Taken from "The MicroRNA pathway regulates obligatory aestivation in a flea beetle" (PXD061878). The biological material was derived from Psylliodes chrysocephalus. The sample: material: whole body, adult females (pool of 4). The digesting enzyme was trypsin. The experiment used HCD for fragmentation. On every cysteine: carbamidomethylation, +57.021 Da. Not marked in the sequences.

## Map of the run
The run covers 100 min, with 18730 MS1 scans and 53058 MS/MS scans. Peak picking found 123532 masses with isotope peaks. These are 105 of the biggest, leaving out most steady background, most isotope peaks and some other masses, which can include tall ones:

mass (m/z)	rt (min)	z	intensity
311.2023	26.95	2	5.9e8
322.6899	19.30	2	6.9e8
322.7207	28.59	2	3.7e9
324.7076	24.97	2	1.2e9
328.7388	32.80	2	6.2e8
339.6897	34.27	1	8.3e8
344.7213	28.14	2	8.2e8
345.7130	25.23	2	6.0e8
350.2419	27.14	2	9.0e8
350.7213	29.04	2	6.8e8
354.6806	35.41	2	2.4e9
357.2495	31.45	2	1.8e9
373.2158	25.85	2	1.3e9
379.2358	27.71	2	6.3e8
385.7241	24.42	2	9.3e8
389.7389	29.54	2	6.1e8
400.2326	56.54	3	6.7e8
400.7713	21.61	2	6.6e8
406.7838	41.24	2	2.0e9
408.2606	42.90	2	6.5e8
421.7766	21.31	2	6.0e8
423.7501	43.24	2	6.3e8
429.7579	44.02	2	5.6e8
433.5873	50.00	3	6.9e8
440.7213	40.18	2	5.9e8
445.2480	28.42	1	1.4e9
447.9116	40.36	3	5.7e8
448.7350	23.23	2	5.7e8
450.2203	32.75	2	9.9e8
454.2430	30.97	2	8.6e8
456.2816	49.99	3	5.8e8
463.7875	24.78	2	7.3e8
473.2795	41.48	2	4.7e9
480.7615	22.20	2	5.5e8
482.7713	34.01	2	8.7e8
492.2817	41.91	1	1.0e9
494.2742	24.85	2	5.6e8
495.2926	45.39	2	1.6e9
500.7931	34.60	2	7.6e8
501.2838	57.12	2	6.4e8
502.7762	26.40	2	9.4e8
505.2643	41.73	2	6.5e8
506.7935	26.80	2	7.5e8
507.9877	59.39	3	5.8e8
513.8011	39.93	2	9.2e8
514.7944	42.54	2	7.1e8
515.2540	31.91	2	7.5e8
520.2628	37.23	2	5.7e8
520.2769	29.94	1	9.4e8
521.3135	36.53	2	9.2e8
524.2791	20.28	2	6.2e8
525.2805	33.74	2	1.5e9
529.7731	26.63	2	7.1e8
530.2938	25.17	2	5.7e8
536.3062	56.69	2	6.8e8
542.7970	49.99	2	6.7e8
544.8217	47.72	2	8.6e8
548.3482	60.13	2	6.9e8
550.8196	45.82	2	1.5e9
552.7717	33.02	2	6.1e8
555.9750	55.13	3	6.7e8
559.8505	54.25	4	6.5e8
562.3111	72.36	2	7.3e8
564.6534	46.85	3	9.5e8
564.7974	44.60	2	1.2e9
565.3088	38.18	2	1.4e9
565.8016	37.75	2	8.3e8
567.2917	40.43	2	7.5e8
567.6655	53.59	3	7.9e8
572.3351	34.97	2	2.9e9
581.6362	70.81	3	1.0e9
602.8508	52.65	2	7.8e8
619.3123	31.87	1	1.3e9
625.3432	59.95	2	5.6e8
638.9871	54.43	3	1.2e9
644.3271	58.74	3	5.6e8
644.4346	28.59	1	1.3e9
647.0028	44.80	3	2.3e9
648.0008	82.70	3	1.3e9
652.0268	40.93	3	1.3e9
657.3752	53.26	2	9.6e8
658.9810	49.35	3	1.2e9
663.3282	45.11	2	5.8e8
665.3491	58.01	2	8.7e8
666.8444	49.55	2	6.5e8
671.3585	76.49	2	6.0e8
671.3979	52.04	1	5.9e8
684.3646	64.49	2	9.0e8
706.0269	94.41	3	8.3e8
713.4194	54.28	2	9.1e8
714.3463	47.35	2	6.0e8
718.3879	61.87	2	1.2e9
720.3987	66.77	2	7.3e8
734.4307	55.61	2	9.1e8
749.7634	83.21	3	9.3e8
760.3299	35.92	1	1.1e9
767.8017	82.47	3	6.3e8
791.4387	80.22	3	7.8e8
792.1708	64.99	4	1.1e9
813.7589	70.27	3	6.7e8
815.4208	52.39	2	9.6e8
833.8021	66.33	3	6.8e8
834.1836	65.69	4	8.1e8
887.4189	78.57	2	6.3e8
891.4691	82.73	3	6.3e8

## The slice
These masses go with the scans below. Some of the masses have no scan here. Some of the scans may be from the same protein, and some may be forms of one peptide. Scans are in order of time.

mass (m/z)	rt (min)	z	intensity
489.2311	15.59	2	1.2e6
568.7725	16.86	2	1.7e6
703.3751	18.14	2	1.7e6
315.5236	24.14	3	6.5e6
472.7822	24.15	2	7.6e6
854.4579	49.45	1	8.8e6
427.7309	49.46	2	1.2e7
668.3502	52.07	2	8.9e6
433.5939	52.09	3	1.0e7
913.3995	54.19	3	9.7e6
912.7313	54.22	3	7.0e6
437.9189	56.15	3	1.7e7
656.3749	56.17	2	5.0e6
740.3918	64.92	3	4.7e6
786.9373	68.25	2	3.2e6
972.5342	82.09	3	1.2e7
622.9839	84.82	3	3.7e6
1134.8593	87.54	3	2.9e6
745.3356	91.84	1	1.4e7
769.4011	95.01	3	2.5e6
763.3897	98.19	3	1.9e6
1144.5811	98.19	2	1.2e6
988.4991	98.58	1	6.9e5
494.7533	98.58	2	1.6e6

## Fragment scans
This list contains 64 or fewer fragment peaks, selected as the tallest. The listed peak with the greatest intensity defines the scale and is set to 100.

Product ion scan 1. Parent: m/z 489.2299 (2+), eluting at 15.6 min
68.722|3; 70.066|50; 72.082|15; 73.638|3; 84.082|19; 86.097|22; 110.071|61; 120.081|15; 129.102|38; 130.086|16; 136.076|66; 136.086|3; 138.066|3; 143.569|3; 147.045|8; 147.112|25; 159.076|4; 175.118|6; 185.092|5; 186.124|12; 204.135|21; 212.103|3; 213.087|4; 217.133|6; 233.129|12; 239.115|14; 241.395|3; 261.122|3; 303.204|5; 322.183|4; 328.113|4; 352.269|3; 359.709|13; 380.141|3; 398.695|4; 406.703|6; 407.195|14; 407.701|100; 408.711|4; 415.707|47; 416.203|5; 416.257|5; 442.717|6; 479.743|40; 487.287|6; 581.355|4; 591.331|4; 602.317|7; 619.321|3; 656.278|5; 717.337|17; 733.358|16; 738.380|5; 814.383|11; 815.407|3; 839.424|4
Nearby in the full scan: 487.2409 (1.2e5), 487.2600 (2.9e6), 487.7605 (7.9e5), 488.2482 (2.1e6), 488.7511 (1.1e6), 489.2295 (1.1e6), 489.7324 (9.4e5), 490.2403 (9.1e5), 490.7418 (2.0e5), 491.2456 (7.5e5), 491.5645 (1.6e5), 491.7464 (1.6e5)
Annotation: 147.112 -> y1 | 416.257 -> y4 | 487.287 -> y5 | 602.317 -> y6 | 717.337 -> y7 | 814.383 -> y8 | 407.701 -> y8++ | 261.122 -> b2 | 129.102 -> y1-H2O | 130.086 -> y1-NH3 | 398.695 -> y8-H2O++ | 233.129 -> a2 | 185.092 -> PD-CO internal | 213.087 -> PD internal | 328.113 -> PDD internal | 70.066 -> immonium P | 84.082 -> immonium K-NH3 | 136.076 -> immonium Y
Proposed sequence: YPDDAPTAK [0.90]

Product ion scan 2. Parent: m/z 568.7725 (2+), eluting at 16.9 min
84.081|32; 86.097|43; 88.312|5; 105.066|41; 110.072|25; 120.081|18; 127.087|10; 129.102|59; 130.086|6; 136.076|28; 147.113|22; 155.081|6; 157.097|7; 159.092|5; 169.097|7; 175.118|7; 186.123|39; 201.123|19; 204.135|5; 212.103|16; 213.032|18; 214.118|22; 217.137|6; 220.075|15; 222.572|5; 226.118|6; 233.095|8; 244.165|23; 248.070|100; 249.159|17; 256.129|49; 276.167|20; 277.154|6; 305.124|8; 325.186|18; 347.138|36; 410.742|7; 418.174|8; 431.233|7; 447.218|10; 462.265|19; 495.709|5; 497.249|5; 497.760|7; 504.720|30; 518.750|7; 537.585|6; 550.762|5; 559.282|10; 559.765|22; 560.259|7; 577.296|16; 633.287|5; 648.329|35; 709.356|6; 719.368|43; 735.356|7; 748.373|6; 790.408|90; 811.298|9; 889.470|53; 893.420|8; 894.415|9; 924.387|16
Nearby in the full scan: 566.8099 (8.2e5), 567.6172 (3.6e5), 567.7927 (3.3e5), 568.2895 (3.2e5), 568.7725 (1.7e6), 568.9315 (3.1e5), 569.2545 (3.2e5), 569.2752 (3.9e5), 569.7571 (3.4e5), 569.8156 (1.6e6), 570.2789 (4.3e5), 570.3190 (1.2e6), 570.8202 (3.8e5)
Annotation: 175.118 -> y1 | 276.167 -> y2 | 462.265 -> y4 | 577.296 -> y5 | 648.329 -> y6 | 719.368 -> y7 | 790.408 -> y8 | 889.470 -> y9 | 248.070 -> b2 | 347.138 -> b3 | 418.174 -> b4 | 560.259 -> b6 | 559.282 -> y5-H2O | 220.075 -> a2 | 559.765 -> precursor-H2O++ | 214.118 -> AAA internal
Proposed sequence: SCVAAADSVTR [0.99]

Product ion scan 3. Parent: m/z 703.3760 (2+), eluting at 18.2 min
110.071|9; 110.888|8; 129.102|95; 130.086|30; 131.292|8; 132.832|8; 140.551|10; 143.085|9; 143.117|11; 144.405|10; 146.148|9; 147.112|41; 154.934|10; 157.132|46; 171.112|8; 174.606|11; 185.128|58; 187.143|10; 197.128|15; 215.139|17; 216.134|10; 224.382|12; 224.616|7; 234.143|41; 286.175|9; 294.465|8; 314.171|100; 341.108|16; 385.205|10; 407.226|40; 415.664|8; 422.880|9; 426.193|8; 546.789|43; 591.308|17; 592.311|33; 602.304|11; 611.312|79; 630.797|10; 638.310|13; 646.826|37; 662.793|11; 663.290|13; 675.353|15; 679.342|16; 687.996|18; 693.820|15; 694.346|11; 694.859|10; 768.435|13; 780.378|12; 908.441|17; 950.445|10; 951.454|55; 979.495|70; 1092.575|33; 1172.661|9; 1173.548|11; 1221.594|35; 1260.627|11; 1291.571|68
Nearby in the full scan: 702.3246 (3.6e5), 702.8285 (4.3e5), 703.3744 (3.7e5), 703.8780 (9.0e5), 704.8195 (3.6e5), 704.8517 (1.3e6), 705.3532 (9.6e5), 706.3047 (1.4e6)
Annotation: none made
Proposed sequence: unknown

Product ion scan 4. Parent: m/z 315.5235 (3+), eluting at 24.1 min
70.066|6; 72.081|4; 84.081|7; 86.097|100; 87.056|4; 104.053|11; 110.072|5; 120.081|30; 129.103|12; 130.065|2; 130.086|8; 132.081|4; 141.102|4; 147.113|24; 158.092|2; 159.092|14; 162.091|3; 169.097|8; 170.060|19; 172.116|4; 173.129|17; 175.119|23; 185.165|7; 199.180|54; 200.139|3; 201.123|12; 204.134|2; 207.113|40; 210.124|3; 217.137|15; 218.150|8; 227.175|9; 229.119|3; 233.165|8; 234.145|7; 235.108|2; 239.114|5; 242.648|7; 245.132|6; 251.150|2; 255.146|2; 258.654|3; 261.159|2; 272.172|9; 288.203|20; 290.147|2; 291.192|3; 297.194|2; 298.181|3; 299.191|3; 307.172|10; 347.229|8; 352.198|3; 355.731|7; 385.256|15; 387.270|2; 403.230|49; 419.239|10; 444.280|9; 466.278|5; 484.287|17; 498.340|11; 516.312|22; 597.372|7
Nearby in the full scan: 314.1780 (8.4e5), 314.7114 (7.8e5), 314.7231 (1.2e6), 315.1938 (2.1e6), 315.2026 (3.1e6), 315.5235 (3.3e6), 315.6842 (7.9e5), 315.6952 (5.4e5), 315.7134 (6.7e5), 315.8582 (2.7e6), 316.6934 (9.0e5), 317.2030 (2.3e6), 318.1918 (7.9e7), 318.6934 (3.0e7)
Annotation: 147.113 -> y1 | 347.229 -> y3 | 484.287 -> y4 | 242.648 -> y4++ | 597.372 -> y5 | 299.191 -> y5++ | 355.731 -> y6++ | 235.108 -> b2 | 129.103 -> y1-H2O | 130.086 -> y1-NH3 | 466.278 -> y4-H2O | 207.113 -> a2 | 352.198 -> IHT internal | 72.081 -> immonium V | 84.081 -> immonium K-NH3 | 86.097 -> immonium L/I | 110.072 -> immonium H | 120.081 -> immonium F
Proposed sequence: SFLIHTVK [0.99]

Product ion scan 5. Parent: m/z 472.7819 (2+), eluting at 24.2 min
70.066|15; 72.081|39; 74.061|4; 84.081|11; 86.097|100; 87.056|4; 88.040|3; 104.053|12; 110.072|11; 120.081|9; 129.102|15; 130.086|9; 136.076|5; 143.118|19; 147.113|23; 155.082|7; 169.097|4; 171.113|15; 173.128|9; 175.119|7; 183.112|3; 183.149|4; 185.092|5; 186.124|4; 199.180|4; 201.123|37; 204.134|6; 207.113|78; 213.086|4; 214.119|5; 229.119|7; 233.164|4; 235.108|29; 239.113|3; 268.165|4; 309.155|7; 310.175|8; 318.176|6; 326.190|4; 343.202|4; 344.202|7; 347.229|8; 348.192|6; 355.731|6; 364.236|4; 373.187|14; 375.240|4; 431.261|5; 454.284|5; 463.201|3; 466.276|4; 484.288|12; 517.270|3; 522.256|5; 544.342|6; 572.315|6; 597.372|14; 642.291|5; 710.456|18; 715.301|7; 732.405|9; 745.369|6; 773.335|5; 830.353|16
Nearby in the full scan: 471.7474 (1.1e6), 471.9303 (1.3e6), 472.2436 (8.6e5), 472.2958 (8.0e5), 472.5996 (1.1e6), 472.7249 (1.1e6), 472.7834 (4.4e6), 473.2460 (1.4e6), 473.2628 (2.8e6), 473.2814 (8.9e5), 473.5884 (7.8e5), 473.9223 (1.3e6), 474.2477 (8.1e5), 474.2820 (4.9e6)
The same neutral mass as scan 4, in a different charge state and at about the same time. Recurring here: that scan's b2, y1, y3, y4, y5 and y6++.
Annotation: 147.113 -> y1 | 347.229 -> y3 | 484.288 -> y4 | 597.372 -> y5 | 710.456 -> y6 | 355.731 -> y6++ | 235.108 -> b2 | 348.192 -> b3 | 129.102 -> y1-H2O | 130.086 -> y1-NH3 | 466.276 -> y4-H2O | 207.113 -> a2 | 173.128 -> TV-CO internal | 183.112 -> TV-H2O internal | 201.123 -> TV internal | 239.113 -> HT internal | 364.236 -> LIH internal | 72.081 -> immonium V | 74.061 -> immonium T | 84.081 -> immonium K-NH3 | 86.097 -> immonium L/I | 110.072 -> immonium H | 120.081 -> immonium F
Proposed sequence: SFLIHTVK [0.99]

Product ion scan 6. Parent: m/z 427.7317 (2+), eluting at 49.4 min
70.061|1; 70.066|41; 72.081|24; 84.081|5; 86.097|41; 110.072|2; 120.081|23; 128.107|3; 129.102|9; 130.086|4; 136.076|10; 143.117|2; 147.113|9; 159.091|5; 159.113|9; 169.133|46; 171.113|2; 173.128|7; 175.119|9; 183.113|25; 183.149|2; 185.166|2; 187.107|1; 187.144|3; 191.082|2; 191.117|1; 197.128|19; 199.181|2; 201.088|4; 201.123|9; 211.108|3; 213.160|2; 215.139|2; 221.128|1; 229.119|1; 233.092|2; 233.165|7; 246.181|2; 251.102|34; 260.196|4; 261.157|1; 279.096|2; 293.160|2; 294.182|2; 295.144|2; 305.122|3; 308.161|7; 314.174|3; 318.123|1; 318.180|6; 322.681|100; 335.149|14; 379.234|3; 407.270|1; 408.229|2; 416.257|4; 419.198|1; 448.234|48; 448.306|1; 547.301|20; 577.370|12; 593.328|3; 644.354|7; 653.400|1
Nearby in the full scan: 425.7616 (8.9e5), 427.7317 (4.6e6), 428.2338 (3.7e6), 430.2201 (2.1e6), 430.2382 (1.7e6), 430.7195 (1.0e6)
Annotation: 175.119 -> y1 | 335.149 -> y2 | 448.234 -> y3 | 547.301 -> y4 | 644.354 -> y5 | 322.681 -> y5++ | 211.108 -> b2 | 308.161 -> b3 | 318.123 -> y2-NH3 | 183.113 -> a2 | 169.133 -> VP-CO internal | 185.166 -> VL-CO internal | 197.128 -> VP internal | 213.160 -> VL internal | 70.066 -> immonium P | 72.081 -> immonium V | 86.097 -> immonium L/I
Proposed sequence: (-17.03)-QVPVLCR [0.98]

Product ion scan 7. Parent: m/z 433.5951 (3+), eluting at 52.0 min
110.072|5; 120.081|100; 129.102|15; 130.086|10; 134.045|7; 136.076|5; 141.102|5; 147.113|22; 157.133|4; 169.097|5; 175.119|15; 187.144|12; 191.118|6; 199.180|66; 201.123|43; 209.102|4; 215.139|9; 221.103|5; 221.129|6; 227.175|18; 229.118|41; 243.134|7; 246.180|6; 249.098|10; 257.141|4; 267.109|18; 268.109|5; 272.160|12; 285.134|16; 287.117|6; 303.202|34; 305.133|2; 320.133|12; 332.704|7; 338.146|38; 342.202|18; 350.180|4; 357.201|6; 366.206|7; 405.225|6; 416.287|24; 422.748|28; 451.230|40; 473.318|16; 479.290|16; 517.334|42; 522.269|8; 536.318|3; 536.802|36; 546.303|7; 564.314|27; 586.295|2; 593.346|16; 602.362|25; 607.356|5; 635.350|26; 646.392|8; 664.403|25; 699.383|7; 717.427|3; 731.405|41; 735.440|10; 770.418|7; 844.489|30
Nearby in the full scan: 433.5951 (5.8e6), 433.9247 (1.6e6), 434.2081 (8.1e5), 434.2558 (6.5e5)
Annotation: 175.119 -> y1 | 473.318 -> y4 | 602.362 -> y5 | 731.405 -> y6 | 366.206 -> y6++ | 844.489 -> y7 | 422.748 -> y7++ | 479.290 -> y8++ | 536.802 -> y9++ | 593.346 -> y10++ | 227.175 -> b2 | 342.202 -> b3 | 357.201 -> y6-H2O++ | 199.180 -> a2
Proposed sequence: LLDLLEEGLKR [0.99]
Another precursor seems to contribute: EHALLAFTLGVK/3 at m/z 433.59, with 147.113 -> y1 | 246.180 -> y2 | 267.109 -> b2 | 303.202 -> y3 | 338.146 -> b3 | 416.287 -> y4 | 451.230 -> b4 | 517.334 -> y5 | 564.314 -> b5 | 635.350 -> b6 | 664.403 -> y6 | 735.440 -> y7

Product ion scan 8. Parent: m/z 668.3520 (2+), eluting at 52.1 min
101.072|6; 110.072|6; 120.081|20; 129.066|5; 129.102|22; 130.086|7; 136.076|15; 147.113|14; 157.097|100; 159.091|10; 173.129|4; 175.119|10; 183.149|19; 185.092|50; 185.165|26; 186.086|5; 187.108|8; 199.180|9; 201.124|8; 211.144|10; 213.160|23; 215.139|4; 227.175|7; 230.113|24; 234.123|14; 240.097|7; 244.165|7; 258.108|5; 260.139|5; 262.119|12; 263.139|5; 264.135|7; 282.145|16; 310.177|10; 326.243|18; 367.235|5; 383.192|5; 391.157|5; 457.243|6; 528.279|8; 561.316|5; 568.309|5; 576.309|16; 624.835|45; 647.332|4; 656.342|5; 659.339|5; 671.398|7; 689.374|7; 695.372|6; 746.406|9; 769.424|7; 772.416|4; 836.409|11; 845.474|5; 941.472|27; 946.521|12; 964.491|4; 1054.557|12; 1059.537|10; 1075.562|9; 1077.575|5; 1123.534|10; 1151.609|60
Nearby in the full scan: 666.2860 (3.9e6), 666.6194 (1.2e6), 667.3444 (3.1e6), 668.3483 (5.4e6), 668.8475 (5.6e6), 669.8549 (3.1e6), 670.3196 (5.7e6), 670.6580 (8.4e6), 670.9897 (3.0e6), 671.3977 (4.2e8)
Annotation: 147.113 -> y1 | 310.177 -> y2 | 457.243 -> y3 | 528.279 -> y4 | 656.342 -> y5 | 769.424 -> y6 | 941.472 -> y8 | 1054.557 -> y9 | 1151.609 -> y10 | 576.309 -> y10++ | 624.835 -> y11++ | 185.092 -> b2 | 282.145 -> b3 | 129.102 -> y1-H2O | 130.086 -> y1-NH3 | 264.135 -> b3-H2O | 157.097 -> a2 | 659.339 -> precursor-H2O++ | 183.149 -> PI-CO internal | 211.144 -> PI internal | 383.192 -> PIGD internal | 101.072 -> immonium Q | 120.081 -> immonium F | 136.076 -> immonium Y
Proposed sequence: SPPIGDLQAFYK [0.99]

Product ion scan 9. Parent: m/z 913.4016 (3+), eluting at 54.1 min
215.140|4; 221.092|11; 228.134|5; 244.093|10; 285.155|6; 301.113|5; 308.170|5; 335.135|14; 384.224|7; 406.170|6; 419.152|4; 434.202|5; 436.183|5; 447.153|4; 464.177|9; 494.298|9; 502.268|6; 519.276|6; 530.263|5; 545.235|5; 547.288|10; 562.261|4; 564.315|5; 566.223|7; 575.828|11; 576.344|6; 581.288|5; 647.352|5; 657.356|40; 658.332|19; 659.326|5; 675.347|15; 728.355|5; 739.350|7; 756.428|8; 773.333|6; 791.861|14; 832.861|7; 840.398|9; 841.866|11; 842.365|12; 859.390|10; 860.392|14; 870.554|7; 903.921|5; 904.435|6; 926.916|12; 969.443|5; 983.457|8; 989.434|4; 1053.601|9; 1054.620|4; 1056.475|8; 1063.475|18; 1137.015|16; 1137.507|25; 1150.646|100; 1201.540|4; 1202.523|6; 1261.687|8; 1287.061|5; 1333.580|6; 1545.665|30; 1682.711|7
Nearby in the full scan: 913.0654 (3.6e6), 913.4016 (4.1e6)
Annotation: 739.350 -> y6 | 840.398 -> y7 | 969.443 -> y8 | 1056.475 -> y9 | 1333.580 -> y11 | 1545.665 -> y13 | 773.333 -> y13++ | 1682.711 -> y14 | 841.866 -> y14++ | 926.916 -> y16++ | 983.457 -> y17++ | 1063.475 -> y18++ | 1137.015 -> y19++ | 1201.540 -> y20++ | 1287.061 -> y22++ | 221.092 -> b2 | 335.135 -> b3 | 464.177 -> b4 | 832.861 -> y14-H2O++ | 447.153 -> b4-NH3 | 436.183 -> a4 | 301.113 -> GNE internal | 308.170 -> AVH internal | 842.365 -> y14++ isotope | 1137.507 -> y19++ isotope
Proposed sequence: YGNEFCIAVHPDNYSETGYWSAR at M+2 [0.99]

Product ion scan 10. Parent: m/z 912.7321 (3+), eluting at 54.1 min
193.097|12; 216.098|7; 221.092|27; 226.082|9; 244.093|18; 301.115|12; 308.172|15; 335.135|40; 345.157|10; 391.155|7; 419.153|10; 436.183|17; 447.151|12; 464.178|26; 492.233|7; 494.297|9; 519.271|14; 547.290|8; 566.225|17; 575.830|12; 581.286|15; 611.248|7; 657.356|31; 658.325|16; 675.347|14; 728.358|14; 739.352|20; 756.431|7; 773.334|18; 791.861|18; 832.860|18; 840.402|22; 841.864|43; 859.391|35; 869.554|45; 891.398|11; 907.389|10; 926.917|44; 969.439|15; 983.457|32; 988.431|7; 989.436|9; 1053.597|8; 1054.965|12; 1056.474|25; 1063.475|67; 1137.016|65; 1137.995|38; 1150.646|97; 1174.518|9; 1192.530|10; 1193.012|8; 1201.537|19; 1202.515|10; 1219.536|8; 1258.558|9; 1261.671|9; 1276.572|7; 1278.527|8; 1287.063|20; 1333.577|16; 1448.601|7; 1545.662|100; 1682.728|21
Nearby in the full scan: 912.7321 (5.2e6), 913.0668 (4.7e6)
Annotation: 519.271 -> y4 | 739.352 -> y6 | 840.402 -> y7 | 969.439 -> y8 | 1056.474 -> y9 | 1219.536 -> y10 | 1333.577 -> y11 | 1448.601 -> y12 | 1545.662 -> y13 | 773.334 -> y13++ | 1682.728 -> y14 | 841.864 -> y14++ | 891.398 -> y15++ | 926.917 -> y16++ | 983.457 -> y17++ | 1063.475 -> y18++ | 1137.016 -> y19++ | 1201.537 -> y20++ | 1258.558 -> y21++ | 1287.063 -> y22++ | 221.092 -> b2 | 335.135 -> b3 | 464.178 -> b4 | 611.248 -> b5 | 832.860 -> y14-H2O++ | 1054.965 -> y18-NH3++ | 1192.530 -> y20-H2O++ | 1193.012 -> y20-NH3++ | 447.151 -> b4-NH3 | 193.097 -> a2 | 436.183 -> a4 | 216.098 -> NE-CO internal | 226.082 -> NE-H2O internal | 244.093 -> NE internal | 301.115 -> GNE internal | 308.172 -> AVH internal | 345.157 -> CIA internal
Proposed sequence: YGNEFCIAVHPDNYSETGYWSAR [0.99]

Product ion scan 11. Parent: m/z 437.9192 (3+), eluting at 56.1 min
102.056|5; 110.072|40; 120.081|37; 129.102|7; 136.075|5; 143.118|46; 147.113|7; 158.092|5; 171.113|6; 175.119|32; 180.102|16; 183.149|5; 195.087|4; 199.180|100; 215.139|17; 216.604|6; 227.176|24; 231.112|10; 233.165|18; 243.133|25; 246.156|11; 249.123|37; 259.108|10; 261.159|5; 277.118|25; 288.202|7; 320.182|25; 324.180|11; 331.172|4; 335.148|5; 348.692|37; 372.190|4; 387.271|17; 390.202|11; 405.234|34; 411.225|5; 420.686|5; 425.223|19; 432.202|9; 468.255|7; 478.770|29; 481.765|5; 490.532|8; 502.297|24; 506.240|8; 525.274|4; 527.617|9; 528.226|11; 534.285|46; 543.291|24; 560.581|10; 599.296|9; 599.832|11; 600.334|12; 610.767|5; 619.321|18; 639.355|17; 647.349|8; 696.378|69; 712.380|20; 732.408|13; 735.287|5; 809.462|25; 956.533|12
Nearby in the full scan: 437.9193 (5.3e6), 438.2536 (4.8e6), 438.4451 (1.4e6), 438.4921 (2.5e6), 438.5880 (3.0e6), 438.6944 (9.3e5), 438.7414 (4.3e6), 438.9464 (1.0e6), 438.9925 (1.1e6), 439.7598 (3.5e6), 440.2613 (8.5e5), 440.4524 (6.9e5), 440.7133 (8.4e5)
Annotation: 175.119 -> y1 | 288.202 -> y2 | 387.271 -> y3 | 502.297 -> y4 | 639.355 -> y5 | 320.182 -> y5++ | 696.378 -> y6 | 348.692 -> y6++ | 809.462 -> y7 | 405.234 -> y7++ | 956.533 -> y8 | 478.770 -> y8++ | 543.291 -> y9++ | 599.832 -> y10++ | 227.176 -> b2 | 158.092 -> y1-NH3 | 534.285 -> y9-H2O++ | 199.180 -> a2 | 143.118 -> LG-CO internal | 171.113 -> LG internal | 195.087 -> GH internal | 215.139 -> LE-CO internal | 233.165 -> FL-CO internal | 243.133 -> LE internal | 249.123 -> EF-CO internal | 259.108 -> EF-H2O internal | 261.159 -> FL internal | 277.118 -> EF internal | 372.190 -> LEF-H2O internal | 390.202 -> LEF internal | 102.056 -> immonium E | 110.072 -> immonium H | 120.081 -> immonium F | 600.334 -> y10++ isotope
Proposed sequence: LLEFLGHDVLR [0.99]

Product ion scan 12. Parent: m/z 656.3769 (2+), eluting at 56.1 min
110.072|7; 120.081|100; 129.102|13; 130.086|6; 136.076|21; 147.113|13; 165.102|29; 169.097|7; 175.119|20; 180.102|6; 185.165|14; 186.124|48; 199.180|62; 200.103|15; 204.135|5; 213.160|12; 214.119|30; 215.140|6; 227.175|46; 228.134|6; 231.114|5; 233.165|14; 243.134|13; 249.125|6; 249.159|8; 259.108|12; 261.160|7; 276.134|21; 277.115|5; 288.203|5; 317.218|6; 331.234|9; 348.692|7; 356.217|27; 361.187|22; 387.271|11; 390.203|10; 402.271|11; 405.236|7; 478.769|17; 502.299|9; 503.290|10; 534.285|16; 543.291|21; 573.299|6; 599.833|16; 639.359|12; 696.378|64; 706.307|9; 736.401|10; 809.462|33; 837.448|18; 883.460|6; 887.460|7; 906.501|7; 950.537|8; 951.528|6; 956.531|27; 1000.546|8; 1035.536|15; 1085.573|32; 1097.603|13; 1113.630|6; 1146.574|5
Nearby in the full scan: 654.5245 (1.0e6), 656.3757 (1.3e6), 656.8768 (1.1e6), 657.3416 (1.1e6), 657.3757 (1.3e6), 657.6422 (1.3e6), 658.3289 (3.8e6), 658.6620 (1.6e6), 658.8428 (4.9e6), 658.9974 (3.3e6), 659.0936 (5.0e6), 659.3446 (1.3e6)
The same neutral mass as scan 11, in a different charge state and at about the same time. The peaks in common include that scan's y6, y6++, y7, y7++, y8, y8++, y9++ and y10++.
Annotation: 175.119 -> y1 | 288.203 -> y2 | 387.271 -> y3 | 502.299 -> y4 | 639.359 -> y5 | 696.378 -> y6 | 348.692 -> y6++ | 809.462 -> y7 | 405.236 -> y7++ | 956.531 -> y8 | 478.769 -> y8++ | 1085.573 -> y9 | 543.291 -> y9++ | 599.833 -> y10++ | 227.175 -> b2 | 356.217 -> b3 | 503.290 -> b4 | 534.285 -> y9-H2O++ | 199.180 -> a2 | 185.165 -> VL-CO internal | 213.160 -> VL internal | 215.140 -> LE-CO internal | 233.165 -> FL-CO internal | 243.134 -> LE internal | 261.160 -> FL internal | 390.203 -> LEF internal | 110.072 -> immonium H | 120.081 -> immonium F
Proposed sequence: LLEFLGHDVLR [0.99]
Another precursor seems to contribute: NVFITGASGFLGK/2 at m/z 655.86, with 147.113 -> y1 | 204.135 -> y2 | 214.119 -> b2 | 317.218 -> y3 | 361.187 -> b3 | 736.401 -> y8 | 837.448 -> y9 | 950.537 -> y10 | 1097.603 -> y11

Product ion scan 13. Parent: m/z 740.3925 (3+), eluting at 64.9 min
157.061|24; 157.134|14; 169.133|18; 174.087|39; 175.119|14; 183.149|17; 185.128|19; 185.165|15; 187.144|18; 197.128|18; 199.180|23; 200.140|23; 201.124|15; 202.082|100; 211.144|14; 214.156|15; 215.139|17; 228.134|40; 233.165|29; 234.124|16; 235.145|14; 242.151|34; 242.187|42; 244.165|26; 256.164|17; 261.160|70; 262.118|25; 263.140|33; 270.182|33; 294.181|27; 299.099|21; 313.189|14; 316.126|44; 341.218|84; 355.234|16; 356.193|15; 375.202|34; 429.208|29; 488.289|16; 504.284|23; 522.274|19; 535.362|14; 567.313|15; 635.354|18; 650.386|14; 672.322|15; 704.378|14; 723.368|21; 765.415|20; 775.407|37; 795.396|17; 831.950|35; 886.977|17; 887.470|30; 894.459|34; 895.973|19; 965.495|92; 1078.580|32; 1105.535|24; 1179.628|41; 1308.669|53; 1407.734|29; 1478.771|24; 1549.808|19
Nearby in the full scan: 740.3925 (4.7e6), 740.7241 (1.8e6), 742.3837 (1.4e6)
Annotation: 294.181 -> y2 | 535.362 -> y4 | 650.386 -> y5 | 765.415 -> y6 | 894.459 -> y7 | 965.495 -> y8 | 1078.580 -> y9 | 1179.628 -> y10 | 1308.669 -> y11 | 1407.734 -> y12 | 704.378 -> y12++ | 1478.771 -> y13 | 1549.808 -> y14 | 775.407 -> y14++ | 831.950 -> y15++ | 895.973 -> y16++ | 635.354 -> y17+++ | 202.082 -> b2 | 316.126 -> b3 | 429.208 -> b4 | 886.977 -> y16-H2O++ | 887.470 -> y16-NH3++ | 299.099 -> b3-NH3 | 795.396 -> b8-NH3 | 174.087 -> a2 | 157.134 -> LA-CO internal | 185.128 -> LA internal | 187.144 -> TI-CO internal | 197.128 -> TI-H2O internal | 200.140 -> NL-CO internal | 214.156 -> LQ-CO internal | 215.139 -> TI internal | 228.134 -> NL internal | 233.165 -> IF-CO internal | 242.151 -> LQ internal | 242.187 -> KI internal | 256.164 -> LAA internal | 261.160 -> IF internal | 313.189 -> QLA internal | 355.234 -> LQL internal | 356.193 -> NLQ internal | 504.284 -> DKIF internal
Proposed sequence: NSNLQLAAVETIAEDDKIFK [0.99]

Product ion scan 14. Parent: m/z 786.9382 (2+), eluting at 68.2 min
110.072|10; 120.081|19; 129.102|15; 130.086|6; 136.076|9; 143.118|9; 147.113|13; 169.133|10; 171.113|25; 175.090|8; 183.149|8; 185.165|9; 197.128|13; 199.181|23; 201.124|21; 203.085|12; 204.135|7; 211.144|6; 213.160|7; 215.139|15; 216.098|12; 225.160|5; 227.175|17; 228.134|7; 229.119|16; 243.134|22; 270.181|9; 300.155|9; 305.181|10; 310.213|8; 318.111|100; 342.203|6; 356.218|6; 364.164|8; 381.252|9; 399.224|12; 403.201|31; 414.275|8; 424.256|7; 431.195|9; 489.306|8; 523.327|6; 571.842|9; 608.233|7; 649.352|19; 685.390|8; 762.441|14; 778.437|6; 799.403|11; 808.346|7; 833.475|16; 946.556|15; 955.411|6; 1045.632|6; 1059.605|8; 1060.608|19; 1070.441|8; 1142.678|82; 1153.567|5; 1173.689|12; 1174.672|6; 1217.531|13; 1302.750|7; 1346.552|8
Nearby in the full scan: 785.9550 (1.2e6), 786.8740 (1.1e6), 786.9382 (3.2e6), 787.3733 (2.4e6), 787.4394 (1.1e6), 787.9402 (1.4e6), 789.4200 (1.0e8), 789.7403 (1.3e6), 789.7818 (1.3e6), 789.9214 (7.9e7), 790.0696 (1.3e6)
Annotation: 147.113 -> y1 | 649.352 -> y7 | 762.441 -> y8 | 833.475 -> y9 | 946.556 -> y10 | 1045.632 -> y11 | 1142.678 -> y12 | 571.842 -> y12++ | 203.085 -> b2 | 318.111 -> b3 | 431.195 -> b4 | 129.102 -> y1-H2O | 130.086 -> y1-NH3 | 175.090 -> a2 | 403.201 -> a4 | 228.134 -> LGG internal | 300.155 -> ADI internal | 310.213 -> IPV internal | 381.252 -> PVLA internal
Proposed sequence: MADIPVLALGGSISTK [0.99]
Another precursor seems to contribute: VAVEISEQIIALTGK/2 at m/z 785.96, with 171.113 -> b2 | 204.135 -> y2 | 270.181 -> b3 | 305.181 -> y3 | 399.224 -> b4 | 489.306 -> y5 | 1059.605 -> y10

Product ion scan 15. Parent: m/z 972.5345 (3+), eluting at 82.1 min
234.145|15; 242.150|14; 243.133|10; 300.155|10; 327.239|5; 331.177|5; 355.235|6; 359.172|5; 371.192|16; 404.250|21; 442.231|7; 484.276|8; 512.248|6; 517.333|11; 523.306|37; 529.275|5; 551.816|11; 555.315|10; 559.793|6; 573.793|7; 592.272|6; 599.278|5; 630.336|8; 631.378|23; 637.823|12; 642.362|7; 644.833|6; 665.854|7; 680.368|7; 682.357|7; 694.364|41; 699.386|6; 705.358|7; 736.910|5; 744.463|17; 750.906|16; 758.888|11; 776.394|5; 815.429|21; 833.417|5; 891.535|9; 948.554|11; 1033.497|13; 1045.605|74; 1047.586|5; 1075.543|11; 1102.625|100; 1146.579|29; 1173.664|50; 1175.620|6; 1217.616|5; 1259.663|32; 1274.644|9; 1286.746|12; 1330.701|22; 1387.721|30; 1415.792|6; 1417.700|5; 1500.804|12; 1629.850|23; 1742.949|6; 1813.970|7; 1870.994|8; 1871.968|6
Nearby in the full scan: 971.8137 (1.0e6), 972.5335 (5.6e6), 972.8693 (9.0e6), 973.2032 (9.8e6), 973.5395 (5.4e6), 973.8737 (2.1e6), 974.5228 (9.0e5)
Annotation: 234.145 -> y2 | 404.250 -> y4 | 517.333 -> y5 | 631.378 -> y6 | 744.463 -> y7 | 891.535 -> y8 | 948.554 -> y9 | 1045.605 -> y10 | 523.306 -> y10++ | 1102.625 -> y11 | 551.816 -> y11++ | 1173.664 -> y12 | 1286.746 -> y13 | 1415.792 -> y14 | 442.231 -> b4 | 555.315 -> b5 | 1033.497 -> b9 | 1146.579 -> b10 | 573.793 -> b10++ | 1259.663 -> b11 | 630.336 -> b11++ | 1330.701 -> b12 | 665.854 -> b12++ | 1387.721 -> b13 | 694.364 -> b13++ | 1500.804 -> b14 | 750.906 -> b14++ | 1629.850 -> b15 | 815.429 -> b15++ | 1813.970 -> b17 | 1870.994 -> b18 | 242.150 -> IAG internal | 243.133 -> EI internal | 300.155 -> GLE internal | 355.235 -> IIAG internal | 359.172 -> GPGF internal | 371.192 -> AGLE internal | 529.275 -> PGFIN internal | 592.272 -> PDHEI internal | 642.362 -> PGFINI internal | 705.358 -> PDHEII internal
Proposed sequence: IVDNLPDHEIIAGLEIAGPGFINIGLSK [0.99]

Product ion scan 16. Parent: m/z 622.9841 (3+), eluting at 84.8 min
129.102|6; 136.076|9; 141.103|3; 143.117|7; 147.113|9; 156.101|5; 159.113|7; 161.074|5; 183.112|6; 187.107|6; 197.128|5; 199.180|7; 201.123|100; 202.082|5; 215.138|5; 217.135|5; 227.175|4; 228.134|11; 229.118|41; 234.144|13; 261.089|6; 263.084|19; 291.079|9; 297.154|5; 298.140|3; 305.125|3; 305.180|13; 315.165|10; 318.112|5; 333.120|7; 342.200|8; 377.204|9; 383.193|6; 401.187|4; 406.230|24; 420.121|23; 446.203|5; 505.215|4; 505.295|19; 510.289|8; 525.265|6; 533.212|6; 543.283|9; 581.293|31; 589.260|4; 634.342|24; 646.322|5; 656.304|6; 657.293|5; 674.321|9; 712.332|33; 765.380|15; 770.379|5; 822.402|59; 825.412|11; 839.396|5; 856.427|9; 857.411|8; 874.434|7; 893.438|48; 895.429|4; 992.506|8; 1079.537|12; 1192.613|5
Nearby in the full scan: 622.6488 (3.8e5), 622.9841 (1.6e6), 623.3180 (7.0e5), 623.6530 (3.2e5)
Annotation: 147.113 -> y1 | 234.144 -> y2 | 305.180 -> y3 | 406.230 -> y4 | 505.295 -> y5 | 634.342 -> y6 | 765.380 -> y7 | 383.193 -> y7++ | 822.402 -> y8 | 893.438 -> y9 | 992.506 -> y10 | 1079.537 -> y11 | 1192.613 -> y12 | 229.118 -> b2 | 342.200 -> b3 | 543.283 -> b5 | 674.321 -> b6 | 874.434 -> b8 | 129.102 -> y1-H2O | 525.265 -> b5-H2O | 656.304 -> b6-H2O | 657.293 -> b6-NH3 | 770.379 -> b7-NH3 | 856.427 -> b8-H2O | 857.411 -> b8-NH3 | 201.123 -> a2 | 646.322 -> a6 | 159.113 -> SV-CO internal | 187.107 -> SV internal | 199.180 -> IL-CO internal | 202.082 -> NS internal | 227.175 -> IL internal | 228.134 -> LN internal | 261.089 -> ME internal | 297.154 -> LNS-H2O internal | 315.165 -> LNS internal | 318.112 -> GME internal | 333.120 -> NSM internal | 446.203 -> LNSM internal
Proposed sequence: DILNSMLSVAGMEVTASK at M+1 [0.99]

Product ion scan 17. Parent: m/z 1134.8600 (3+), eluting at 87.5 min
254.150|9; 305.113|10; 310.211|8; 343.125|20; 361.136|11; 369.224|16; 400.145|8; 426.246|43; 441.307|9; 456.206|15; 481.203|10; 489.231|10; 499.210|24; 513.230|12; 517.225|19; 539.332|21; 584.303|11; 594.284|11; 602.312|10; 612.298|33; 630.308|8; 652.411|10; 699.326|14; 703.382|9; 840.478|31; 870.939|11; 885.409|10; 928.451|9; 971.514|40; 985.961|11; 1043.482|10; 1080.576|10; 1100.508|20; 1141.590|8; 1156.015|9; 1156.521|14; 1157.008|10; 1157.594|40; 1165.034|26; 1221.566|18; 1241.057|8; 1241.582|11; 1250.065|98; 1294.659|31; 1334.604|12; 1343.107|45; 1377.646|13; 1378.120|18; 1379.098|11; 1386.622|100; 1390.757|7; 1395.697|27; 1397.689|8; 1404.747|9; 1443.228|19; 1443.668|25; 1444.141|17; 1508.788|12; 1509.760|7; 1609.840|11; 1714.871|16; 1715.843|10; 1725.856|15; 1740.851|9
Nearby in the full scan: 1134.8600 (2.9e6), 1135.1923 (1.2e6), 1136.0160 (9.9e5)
Annotation: 369.224 -> y3 | 426.246 -> y4 | 539.332 -> y5 | 652.411 -> y6 | 840.478 -> y8 | 971.514 -> y9 | 1157.594 -> y10 | 1294.659 -> y11 | 1395.697 -> y12 | 1508.788 -> y13 | 1609.840 -> y14 | 1740.851 -> y15 | 870.939 -> y15++ | 928.451 -> y16++ | 985.961 -> y17++ | 1043.482 -> y18++ | 1100.508 -> y19++ | 1165.034 -> y20++ | 1221.566 -> y21++ | 1250.065 -> y22++ | 1343.107 -> y23++ | 1386.622 -> y24++ | 517.225 -> b6 | 630.308 -> b7 | 1156.015 -> y20-H2O++ | 1156.521 -> y20-NH3++ | 1241.057 -> y22-H2O++ | 1241.582 -> y22-NH3++ | 1334.604 -> y23-NH3++ | 1377.646 -> y24-H2O++ | 1378.120 -> y24-NH3++ | 499.210 -> b6-H2O | 612.298 -> b7-H2O | 699.326 -> b8-H2O | 885.409 -> b9-H2O | 489.231 -> a6 | 602.312 -> a7 | 361.136 -> SDGT internal
Proposed sequence: GVSDGTISWGLENDDDMTLTHWMGMIIGPPR at M+1 [0.99]

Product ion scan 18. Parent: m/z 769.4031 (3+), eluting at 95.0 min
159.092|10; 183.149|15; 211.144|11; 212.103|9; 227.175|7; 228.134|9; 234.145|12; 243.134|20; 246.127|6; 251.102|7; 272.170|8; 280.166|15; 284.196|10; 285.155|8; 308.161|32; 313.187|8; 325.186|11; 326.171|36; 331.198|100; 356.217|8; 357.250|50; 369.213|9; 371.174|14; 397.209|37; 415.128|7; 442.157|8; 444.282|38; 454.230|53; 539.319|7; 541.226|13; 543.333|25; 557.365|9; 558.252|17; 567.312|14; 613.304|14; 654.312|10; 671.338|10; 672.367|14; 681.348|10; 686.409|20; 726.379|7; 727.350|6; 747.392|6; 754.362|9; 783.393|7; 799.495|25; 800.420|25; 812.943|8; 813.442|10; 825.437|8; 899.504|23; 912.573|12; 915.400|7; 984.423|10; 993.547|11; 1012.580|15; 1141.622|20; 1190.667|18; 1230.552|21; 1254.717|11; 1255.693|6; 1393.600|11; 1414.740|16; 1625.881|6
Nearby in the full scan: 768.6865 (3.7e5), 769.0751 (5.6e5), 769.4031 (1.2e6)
Annotation: 234.145 -> y2 | 331.198 -> y3 | 444.282 -> y4 | 557.365 -> y5 | 686.409 -> y6 | 799.495 -> y7 | 912.573 -> y8 | 1190.667 -> y10 | 726.379 -> y20+++ | 558.252 -> b6 | 671.338 -> b7 | 915.400 -> b9 | 1230.552 -> b12 | 1393.600 -> b13 | 313.187 -> y3-H2O | 442.157 -> b5-NH3 | 541.226 -> b6-NH3 | 654.312 -> b7-NH3 | 984.423 -> b10-H2O | 356.217 -> LLE internal
Proposed sequence: QAGSDVLEDSIDYLLELLPSK at M+1 [0.99]

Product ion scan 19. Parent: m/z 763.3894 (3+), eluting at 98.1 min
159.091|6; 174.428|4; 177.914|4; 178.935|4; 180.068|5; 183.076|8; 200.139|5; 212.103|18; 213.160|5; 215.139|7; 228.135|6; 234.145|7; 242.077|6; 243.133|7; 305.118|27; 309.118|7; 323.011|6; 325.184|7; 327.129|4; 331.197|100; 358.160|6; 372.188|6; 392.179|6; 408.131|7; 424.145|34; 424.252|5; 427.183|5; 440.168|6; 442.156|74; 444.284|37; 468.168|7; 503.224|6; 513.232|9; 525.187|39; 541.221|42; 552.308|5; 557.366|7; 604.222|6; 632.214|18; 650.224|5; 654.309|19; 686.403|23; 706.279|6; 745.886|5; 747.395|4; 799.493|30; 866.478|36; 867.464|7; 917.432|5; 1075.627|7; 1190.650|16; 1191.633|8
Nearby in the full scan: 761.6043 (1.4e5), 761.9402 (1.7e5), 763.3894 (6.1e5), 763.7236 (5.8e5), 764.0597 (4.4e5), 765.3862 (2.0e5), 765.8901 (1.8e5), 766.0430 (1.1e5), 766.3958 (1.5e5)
Annotation: 234.145 -> y2 | 331.197 -> y3 | 444.284 -> y4 | 557.366 -> y5 | 686.403 -> y6 | 799.493 -> y7 | 1075.627 -> y9 | 1190.650 -> y10 | 183.076 -> b2 | 327.129 -> b4 | 442.156 -> b5 | 541.221 -> b6 | 654.309 -> b7 | 309.118 -> b4-H2O | 424.145 -> b5-H2O | 212.103 -> a3 | 513.232 -> a6 | 213.160 -> VL internal | 215.139 -> LE-CO internal | 243.133 -> LE internal | 358.160 -> LED internal | 392.179 -> IDY internal
Proposed sequence: (-17.03)-QAGSDVLEDSIDYLLELLPSK [0.99]

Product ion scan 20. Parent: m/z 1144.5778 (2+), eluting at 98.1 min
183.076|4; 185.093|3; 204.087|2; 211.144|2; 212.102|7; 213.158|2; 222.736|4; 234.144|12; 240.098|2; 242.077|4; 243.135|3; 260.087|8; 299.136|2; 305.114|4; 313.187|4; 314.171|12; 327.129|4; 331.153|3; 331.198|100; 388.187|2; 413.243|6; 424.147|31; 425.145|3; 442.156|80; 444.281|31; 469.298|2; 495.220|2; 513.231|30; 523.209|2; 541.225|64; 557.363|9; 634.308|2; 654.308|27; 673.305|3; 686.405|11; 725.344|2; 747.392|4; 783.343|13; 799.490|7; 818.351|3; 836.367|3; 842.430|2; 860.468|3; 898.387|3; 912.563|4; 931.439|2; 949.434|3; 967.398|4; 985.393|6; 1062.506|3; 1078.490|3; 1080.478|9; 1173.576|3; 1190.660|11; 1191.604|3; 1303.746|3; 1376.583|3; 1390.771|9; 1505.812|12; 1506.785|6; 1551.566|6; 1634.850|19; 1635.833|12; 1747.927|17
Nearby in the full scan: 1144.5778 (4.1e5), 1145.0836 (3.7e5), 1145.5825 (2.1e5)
Same neutral mass as scan 19, at another charge and at about the same time. The peaks in common include that scan's b7, y2, y3, y4, y5, y6, y7 and y10.
Annotation: 234.144 -> y2 | 331.198 -> y3 | 444.281 -> y4 | 557.363 -> y5 | 686.405 -> y6 | 799.490 -> y7 | 912.563 -> y8 | 1190.660 -> y10 | 1303.746 -> y11 | 1390.771 -> y12 | 1505.812 -> y13 | 1634.850 -> y14 | 1747.927 -> y15 | 183.076 -> b2 | 240.098 -> b3 | 327.129 -> b4 | 442.156 -> b5 | 541.225 -> b6 | 654.308 -> b7 | 783.343 -> b8 | 898.387 -> b9 | 1376.583 -> b13 | 313.187 -> y3-H2O | 314.171 -> y3-NH3 | 424.147 -> b5-H2O | 523.209 -> b6-H2O | 967.398 -> b10-H2O | 1080.478 -> b11-H2O | 212.102 -> a3 | 299.136 -> a4 | 513.231 -> a6 | 185.093 -> PS internal | 211.144 -> LP internal | 213.158 -> VL internal | 242.077 -> GSD-H2O internal | 243.135 -> LE internal | 260.087 -> GSD internal | 469.298 -> LLEL internal
Proposed sequence: (-17.03)-QAGSDVLEDSIDYLLELLPSK [0.99]

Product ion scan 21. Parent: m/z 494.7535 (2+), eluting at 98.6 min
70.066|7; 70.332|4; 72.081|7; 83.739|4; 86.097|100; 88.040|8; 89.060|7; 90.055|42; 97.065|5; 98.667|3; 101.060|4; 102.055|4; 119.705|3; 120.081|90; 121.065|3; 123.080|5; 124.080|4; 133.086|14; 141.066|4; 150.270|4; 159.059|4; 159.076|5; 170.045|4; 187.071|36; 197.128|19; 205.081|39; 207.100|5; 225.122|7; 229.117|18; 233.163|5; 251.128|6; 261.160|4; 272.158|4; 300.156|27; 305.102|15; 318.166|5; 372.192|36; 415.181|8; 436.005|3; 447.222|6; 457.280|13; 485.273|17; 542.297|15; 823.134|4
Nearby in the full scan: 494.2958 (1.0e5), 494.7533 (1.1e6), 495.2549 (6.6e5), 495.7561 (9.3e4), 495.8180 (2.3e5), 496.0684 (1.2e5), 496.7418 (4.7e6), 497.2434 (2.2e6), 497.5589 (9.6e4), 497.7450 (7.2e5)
Annotation: 90.055 -> y1 | 205.081 -> y2 | 318.166 -> y3 | 225.122 -> b2 | 372.192 -> b3 | 485.273 -> b4 | 542.297 -> b5 | 187.071 -> y2-H2O | 300.156 -> y3-H2O | 197.128 -> a2 | 457.280 -> a4 | 229.117 -> ID internal | 233.163 -> LF-CO internal | 261.160 -> LF internal | 415.181 -> GEID internal | 447.222 -> FLGE internal | 86.097 -> immonium L/I | 88.040 -> immonium D | 102.055 -> immonium E | 120.081 -> immonium F
Proposed sequence: (-17.03)-QLFLGEIDA [0.95]

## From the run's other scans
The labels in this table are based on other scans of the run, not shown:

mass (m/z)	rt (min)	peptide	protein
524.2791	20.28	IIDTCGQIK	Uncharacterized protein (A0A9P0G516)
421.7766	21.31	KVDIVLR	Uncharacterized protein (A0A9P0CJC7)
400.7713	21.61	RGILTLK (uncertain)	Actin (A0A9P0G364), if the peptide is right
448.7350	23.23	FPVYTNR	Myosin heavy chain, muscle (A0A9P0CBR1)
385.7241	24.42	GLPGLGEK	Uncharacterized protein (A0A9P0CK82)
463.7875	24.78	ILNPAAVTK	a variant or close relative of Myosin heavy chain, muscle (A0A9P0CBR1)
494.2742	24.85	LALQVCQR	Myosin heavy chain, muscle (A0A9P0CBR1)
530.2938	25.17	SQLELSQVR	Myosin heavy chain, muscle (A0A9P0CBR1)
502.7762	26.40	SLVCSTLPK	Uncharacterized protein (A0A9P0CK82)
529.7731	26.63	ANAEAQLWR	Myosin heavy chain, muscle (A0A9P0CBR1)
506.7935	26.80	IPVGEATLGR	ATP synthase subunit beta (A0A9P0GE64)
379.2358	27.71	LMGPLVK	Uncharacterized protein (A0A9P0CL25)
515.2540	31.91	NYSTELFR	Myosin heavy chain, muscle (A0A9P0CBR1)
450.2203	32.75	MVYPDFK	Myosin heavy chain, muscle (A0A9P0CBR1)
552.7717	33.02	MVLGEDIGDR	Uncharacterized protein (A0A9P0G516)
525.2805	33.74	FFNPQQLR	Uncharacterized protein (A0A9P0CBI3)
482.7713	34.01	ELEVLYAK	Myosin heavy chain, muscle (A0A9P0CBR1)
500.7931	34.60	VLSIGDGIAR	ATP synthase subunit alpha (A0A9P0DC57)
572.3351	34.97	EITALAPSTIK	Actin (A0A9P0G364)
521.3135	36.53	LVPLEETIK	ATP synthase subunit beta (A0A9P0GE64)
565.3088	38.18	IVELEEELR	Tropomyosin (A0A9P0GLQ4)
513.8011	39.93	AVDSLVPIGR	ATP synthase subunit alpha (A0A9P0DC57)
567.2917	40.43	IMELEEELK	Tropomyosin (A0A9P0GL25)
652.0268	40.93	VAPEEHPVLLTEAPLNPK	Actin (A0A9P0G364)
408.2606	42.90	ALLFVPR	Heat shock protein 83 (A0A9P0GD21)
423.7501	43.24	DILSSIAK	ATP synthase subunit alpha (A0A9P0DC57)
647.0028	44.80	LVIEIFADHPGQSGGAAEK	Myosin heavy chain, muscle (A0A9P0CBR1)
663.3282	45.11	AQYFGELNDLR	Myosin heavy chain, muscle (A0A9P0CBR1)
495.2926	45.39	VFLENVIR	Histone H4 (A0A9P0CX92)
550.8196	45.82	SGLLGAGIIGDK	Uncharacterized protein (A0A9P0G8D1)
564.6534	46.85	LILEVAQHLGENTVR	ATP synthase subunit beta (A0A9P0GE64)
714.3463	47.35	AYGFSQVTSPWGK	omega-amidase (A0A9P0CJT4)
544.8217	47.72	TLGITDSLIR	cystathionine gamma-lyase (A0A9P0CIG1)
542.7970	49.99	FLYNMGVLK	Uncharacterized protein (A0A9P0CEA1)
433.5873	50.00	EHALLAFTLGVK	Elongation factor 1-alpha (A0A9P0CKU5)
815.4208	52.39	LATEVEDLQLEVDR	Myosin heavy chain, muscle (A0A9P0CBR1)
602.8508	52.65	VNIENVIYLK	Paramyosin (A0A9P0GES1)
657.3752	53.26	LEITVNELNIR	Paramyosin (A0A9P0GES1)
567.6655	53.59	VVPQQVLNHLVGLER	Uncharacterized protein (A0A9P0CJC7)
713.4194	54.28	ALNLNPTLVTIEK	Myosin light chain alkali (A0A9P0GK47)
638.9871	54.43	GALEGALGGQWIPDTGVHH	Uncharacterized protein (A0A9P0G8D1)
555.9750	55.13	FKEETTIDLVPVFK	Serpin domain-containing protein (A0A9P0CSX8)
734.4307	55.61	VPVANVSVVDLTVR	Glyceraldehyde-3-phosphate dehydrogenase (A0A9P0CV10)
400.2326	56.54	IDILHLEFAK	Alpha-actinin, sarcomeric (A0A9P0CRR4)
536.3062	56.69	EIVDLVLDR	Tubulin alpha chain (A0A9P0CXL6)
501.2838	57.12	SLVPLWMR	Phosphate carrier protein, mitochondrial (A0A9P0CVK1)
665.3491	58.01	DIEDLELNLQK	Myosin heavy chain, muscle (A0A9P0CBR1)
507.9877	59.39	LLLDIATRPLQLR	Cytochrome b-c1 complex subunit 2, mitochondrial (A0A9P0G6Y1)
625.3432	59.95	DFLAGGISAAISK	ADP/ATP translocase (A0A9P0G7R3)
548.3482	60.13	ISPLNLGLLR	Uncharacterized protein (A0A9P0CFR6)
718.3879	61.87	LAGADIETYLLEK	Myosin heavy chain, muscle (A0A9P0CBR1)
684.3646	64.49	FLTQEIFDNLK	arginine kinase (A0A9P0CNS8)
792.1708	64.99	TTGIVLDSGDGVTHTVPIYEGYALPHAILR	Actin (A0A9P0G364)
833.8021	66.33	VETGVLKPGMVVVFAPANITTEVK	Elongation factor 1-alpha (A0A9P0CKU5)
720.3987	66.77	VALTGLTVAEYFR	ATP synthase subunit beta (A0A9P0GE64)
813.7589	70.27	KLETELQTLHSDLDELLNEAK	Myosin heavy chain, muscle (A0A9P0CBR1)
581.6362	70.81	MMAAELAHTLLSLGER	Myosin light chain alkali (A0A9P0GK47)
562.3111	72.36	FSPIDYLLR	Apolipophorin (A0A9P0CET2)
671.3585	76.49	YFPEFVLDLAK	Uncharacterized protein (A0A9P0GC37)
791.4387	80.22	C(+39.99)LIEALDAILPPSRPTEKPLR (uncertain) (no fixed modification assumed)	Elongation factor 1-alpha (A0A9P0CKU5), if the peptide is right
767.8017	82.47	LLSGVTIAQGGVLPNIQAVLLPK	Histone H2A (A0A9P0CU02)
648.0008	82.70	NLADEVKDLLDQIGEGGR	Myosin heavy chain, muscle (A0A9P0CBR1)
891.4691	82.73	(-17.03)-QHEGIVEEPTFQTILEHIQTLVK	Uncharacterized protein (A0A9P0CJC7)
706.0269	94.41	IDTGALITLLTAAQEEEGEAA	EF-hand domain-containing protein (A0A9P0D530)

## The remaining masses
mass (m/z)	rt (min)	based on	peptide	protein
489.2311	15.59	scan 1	YPDDAPTAK	UBC core domain-containing protein (A0A9P0D8U9)
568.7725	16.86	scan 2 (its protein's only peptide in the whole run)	SCVAAADSVTR	Ribokinase (A0A9P0CXW5) (rests on one peptide)
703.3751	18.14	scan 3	unknown	-
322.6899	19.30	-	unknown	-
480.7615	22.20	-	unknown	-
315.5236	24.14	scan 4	SFLIHTVK	C-type lectin domain-containing protein (A0A9P0CV52)
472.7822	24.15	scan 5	SFLIHTVK	C-type lectin domain-containing protein (A0A9P0CV52)
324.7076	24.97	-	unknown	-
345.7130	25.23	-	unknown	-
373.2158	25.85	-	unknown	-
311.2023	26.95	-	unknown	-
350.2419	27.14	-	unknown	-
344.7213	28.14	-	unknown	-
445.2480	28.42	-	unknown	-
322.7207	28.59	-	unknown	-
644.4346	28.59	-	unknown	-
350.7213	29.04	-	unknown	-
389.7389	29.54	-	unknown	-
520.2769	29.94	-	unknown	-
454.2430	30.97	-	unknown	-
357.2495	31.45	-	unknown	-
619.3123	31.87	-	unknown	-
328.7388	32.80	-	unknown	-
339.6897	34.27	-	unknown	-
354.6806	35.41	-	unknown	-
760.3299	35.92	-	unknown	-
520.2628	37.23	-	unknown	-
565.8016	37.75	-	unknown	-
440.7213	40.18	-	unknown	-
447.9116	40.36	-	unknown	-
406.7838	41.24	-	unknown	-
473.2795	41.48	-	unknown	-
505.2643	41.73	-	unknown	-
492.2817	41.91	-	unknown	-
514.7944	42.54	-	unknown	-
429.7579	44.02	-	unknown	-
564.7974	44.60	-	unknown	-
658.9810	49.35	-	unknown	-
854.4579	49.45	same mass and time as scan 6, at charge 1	(-17.03)-QVPVLCR	UBC core domain-containing protein (A0A9P0D8U9)
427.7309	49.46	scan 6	(-17.03)-QVPVLCR	UBC core domain-containing protein (A0A9P0D8U9)
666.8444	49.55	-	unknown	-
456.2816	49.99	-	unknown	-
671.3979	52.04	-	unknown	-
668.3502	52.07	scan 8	SPPIGDLQAFYK	Probable arginine--tRNA ligase, cytoplasmic (A0A9P0D8P0)
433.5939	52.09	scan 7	LLDLLEEGLKR	Probable arginine--tRNA ligase, cytoplasmic (A0A9P0D8P0)
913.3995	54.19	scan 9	YGNEFCIAVHPDNYSETGYWSAR at M+2	C-type lectin domain-containing protein (A0A9P0CV52)
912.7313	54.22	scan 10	YGNEFCIAVHPDNYSETGYWSAR	C-type lectin domain-containing protein (A0A9P0CV52)
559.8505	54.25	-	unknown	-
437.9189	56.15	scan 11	LLEFLGHDVLR	Probable arginine--tRNA ligase, cytoplasmic (A0A9P0D8P0)
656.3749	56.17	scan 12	LLEFLGHDVLR	Probable arginine--tRNA ligase, cytoplasmic (A0A9P0D8P0)
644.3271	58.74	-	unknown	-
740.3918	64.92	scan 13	NSNLQLAAVETIAEDDKIFK	C-type lectin domain-containing protein (A0A9P0CV52)
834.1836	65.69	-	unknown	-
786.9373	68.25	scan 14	MADIPVLALGGSISTK	Carboxypeptidase Q (A0A9P0DAK0)
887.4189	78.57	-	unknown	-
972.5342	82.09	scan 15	IVDNLPDHEIIAGLEIAGPGFINIGLSK	Probable arginine--tRNA ligase, cytoplasmic (A0A9P0D8P0)
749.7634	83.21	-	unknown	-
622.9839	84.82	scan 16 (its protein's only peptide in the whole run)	DILNSMLSVAGMEVTASK at M+1	phospholipase A2 (A0A9P0CXK7) (rests on one peptide)
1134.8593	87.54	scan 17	GVSDGTISWGLENDDDMTLTHWMGMIIGPPR at M+1	UBC core domain-containing protein (A0A9P0D8U9)
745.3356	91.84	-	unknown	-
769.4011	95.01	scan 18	QAGSDVLEDSIDYLLELLPSK at M+1	Carboxypeptidase Q (A0A9P0DAK0)
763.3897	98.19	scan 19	(-17.03)-QAGSDVLEDSIDYLLELLPSK	Carboxypeptidase Q (A0A9P0DAK0)
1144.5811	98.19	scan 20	(-17.03)-QAGSDVLEDSIDYLLELLPSK	Carboxypeptidase Q (A0A9P0DAK0)
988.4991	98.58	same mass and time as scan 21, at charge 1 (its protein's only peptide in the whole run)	(-17.03)-QLFLGEIDA	U5 small nuclear ribonucleoprotein 40 kDa protein (A0A9P0D804) (rests on one peptide)
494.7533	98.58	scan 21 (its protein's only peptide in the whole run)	(-17.03)-QLFLGEIDA	U5 small nuclear ribonucleoprotein 40 kDa protein (A0A9P0D804) (rests on one peptide)

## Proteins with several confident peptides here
- Scans 1, 6 and 17: 3 peptides of UBC core domain-containing protein (PSYICH_LOCUS12463, A0A9P0D8U9). These scans cover residues 26-56, 74-82 and 103-109 of its 144 residues.
- Scans 4, 5, 9, 10 and 13: 3 peptides of C-type lectin domain-containing protein (PSYICH_LOCUS7859, A0A9P0CV52). These scans cover residues 35-42, 54-73 and 123-145 of its 161 residues.
- Scans 7, 8, 11, 12 and 15: 4 peptides of Probable arginine--tRNA ligase, cytoplasmic (PSYICH_LOCUS12745, A0A9P0D8P0). These scans cover residues 151-178, 234-244, 273-284 and 471-481 of its 668 residues.
- Scans 14, 18, 19 and 20: 2 peptides of Carboxypeptidase Q (PSYICH_LOCUS13854, A0A9P0DAK0). These scans cover residues 70-90 and 121-136 of its 496 residues.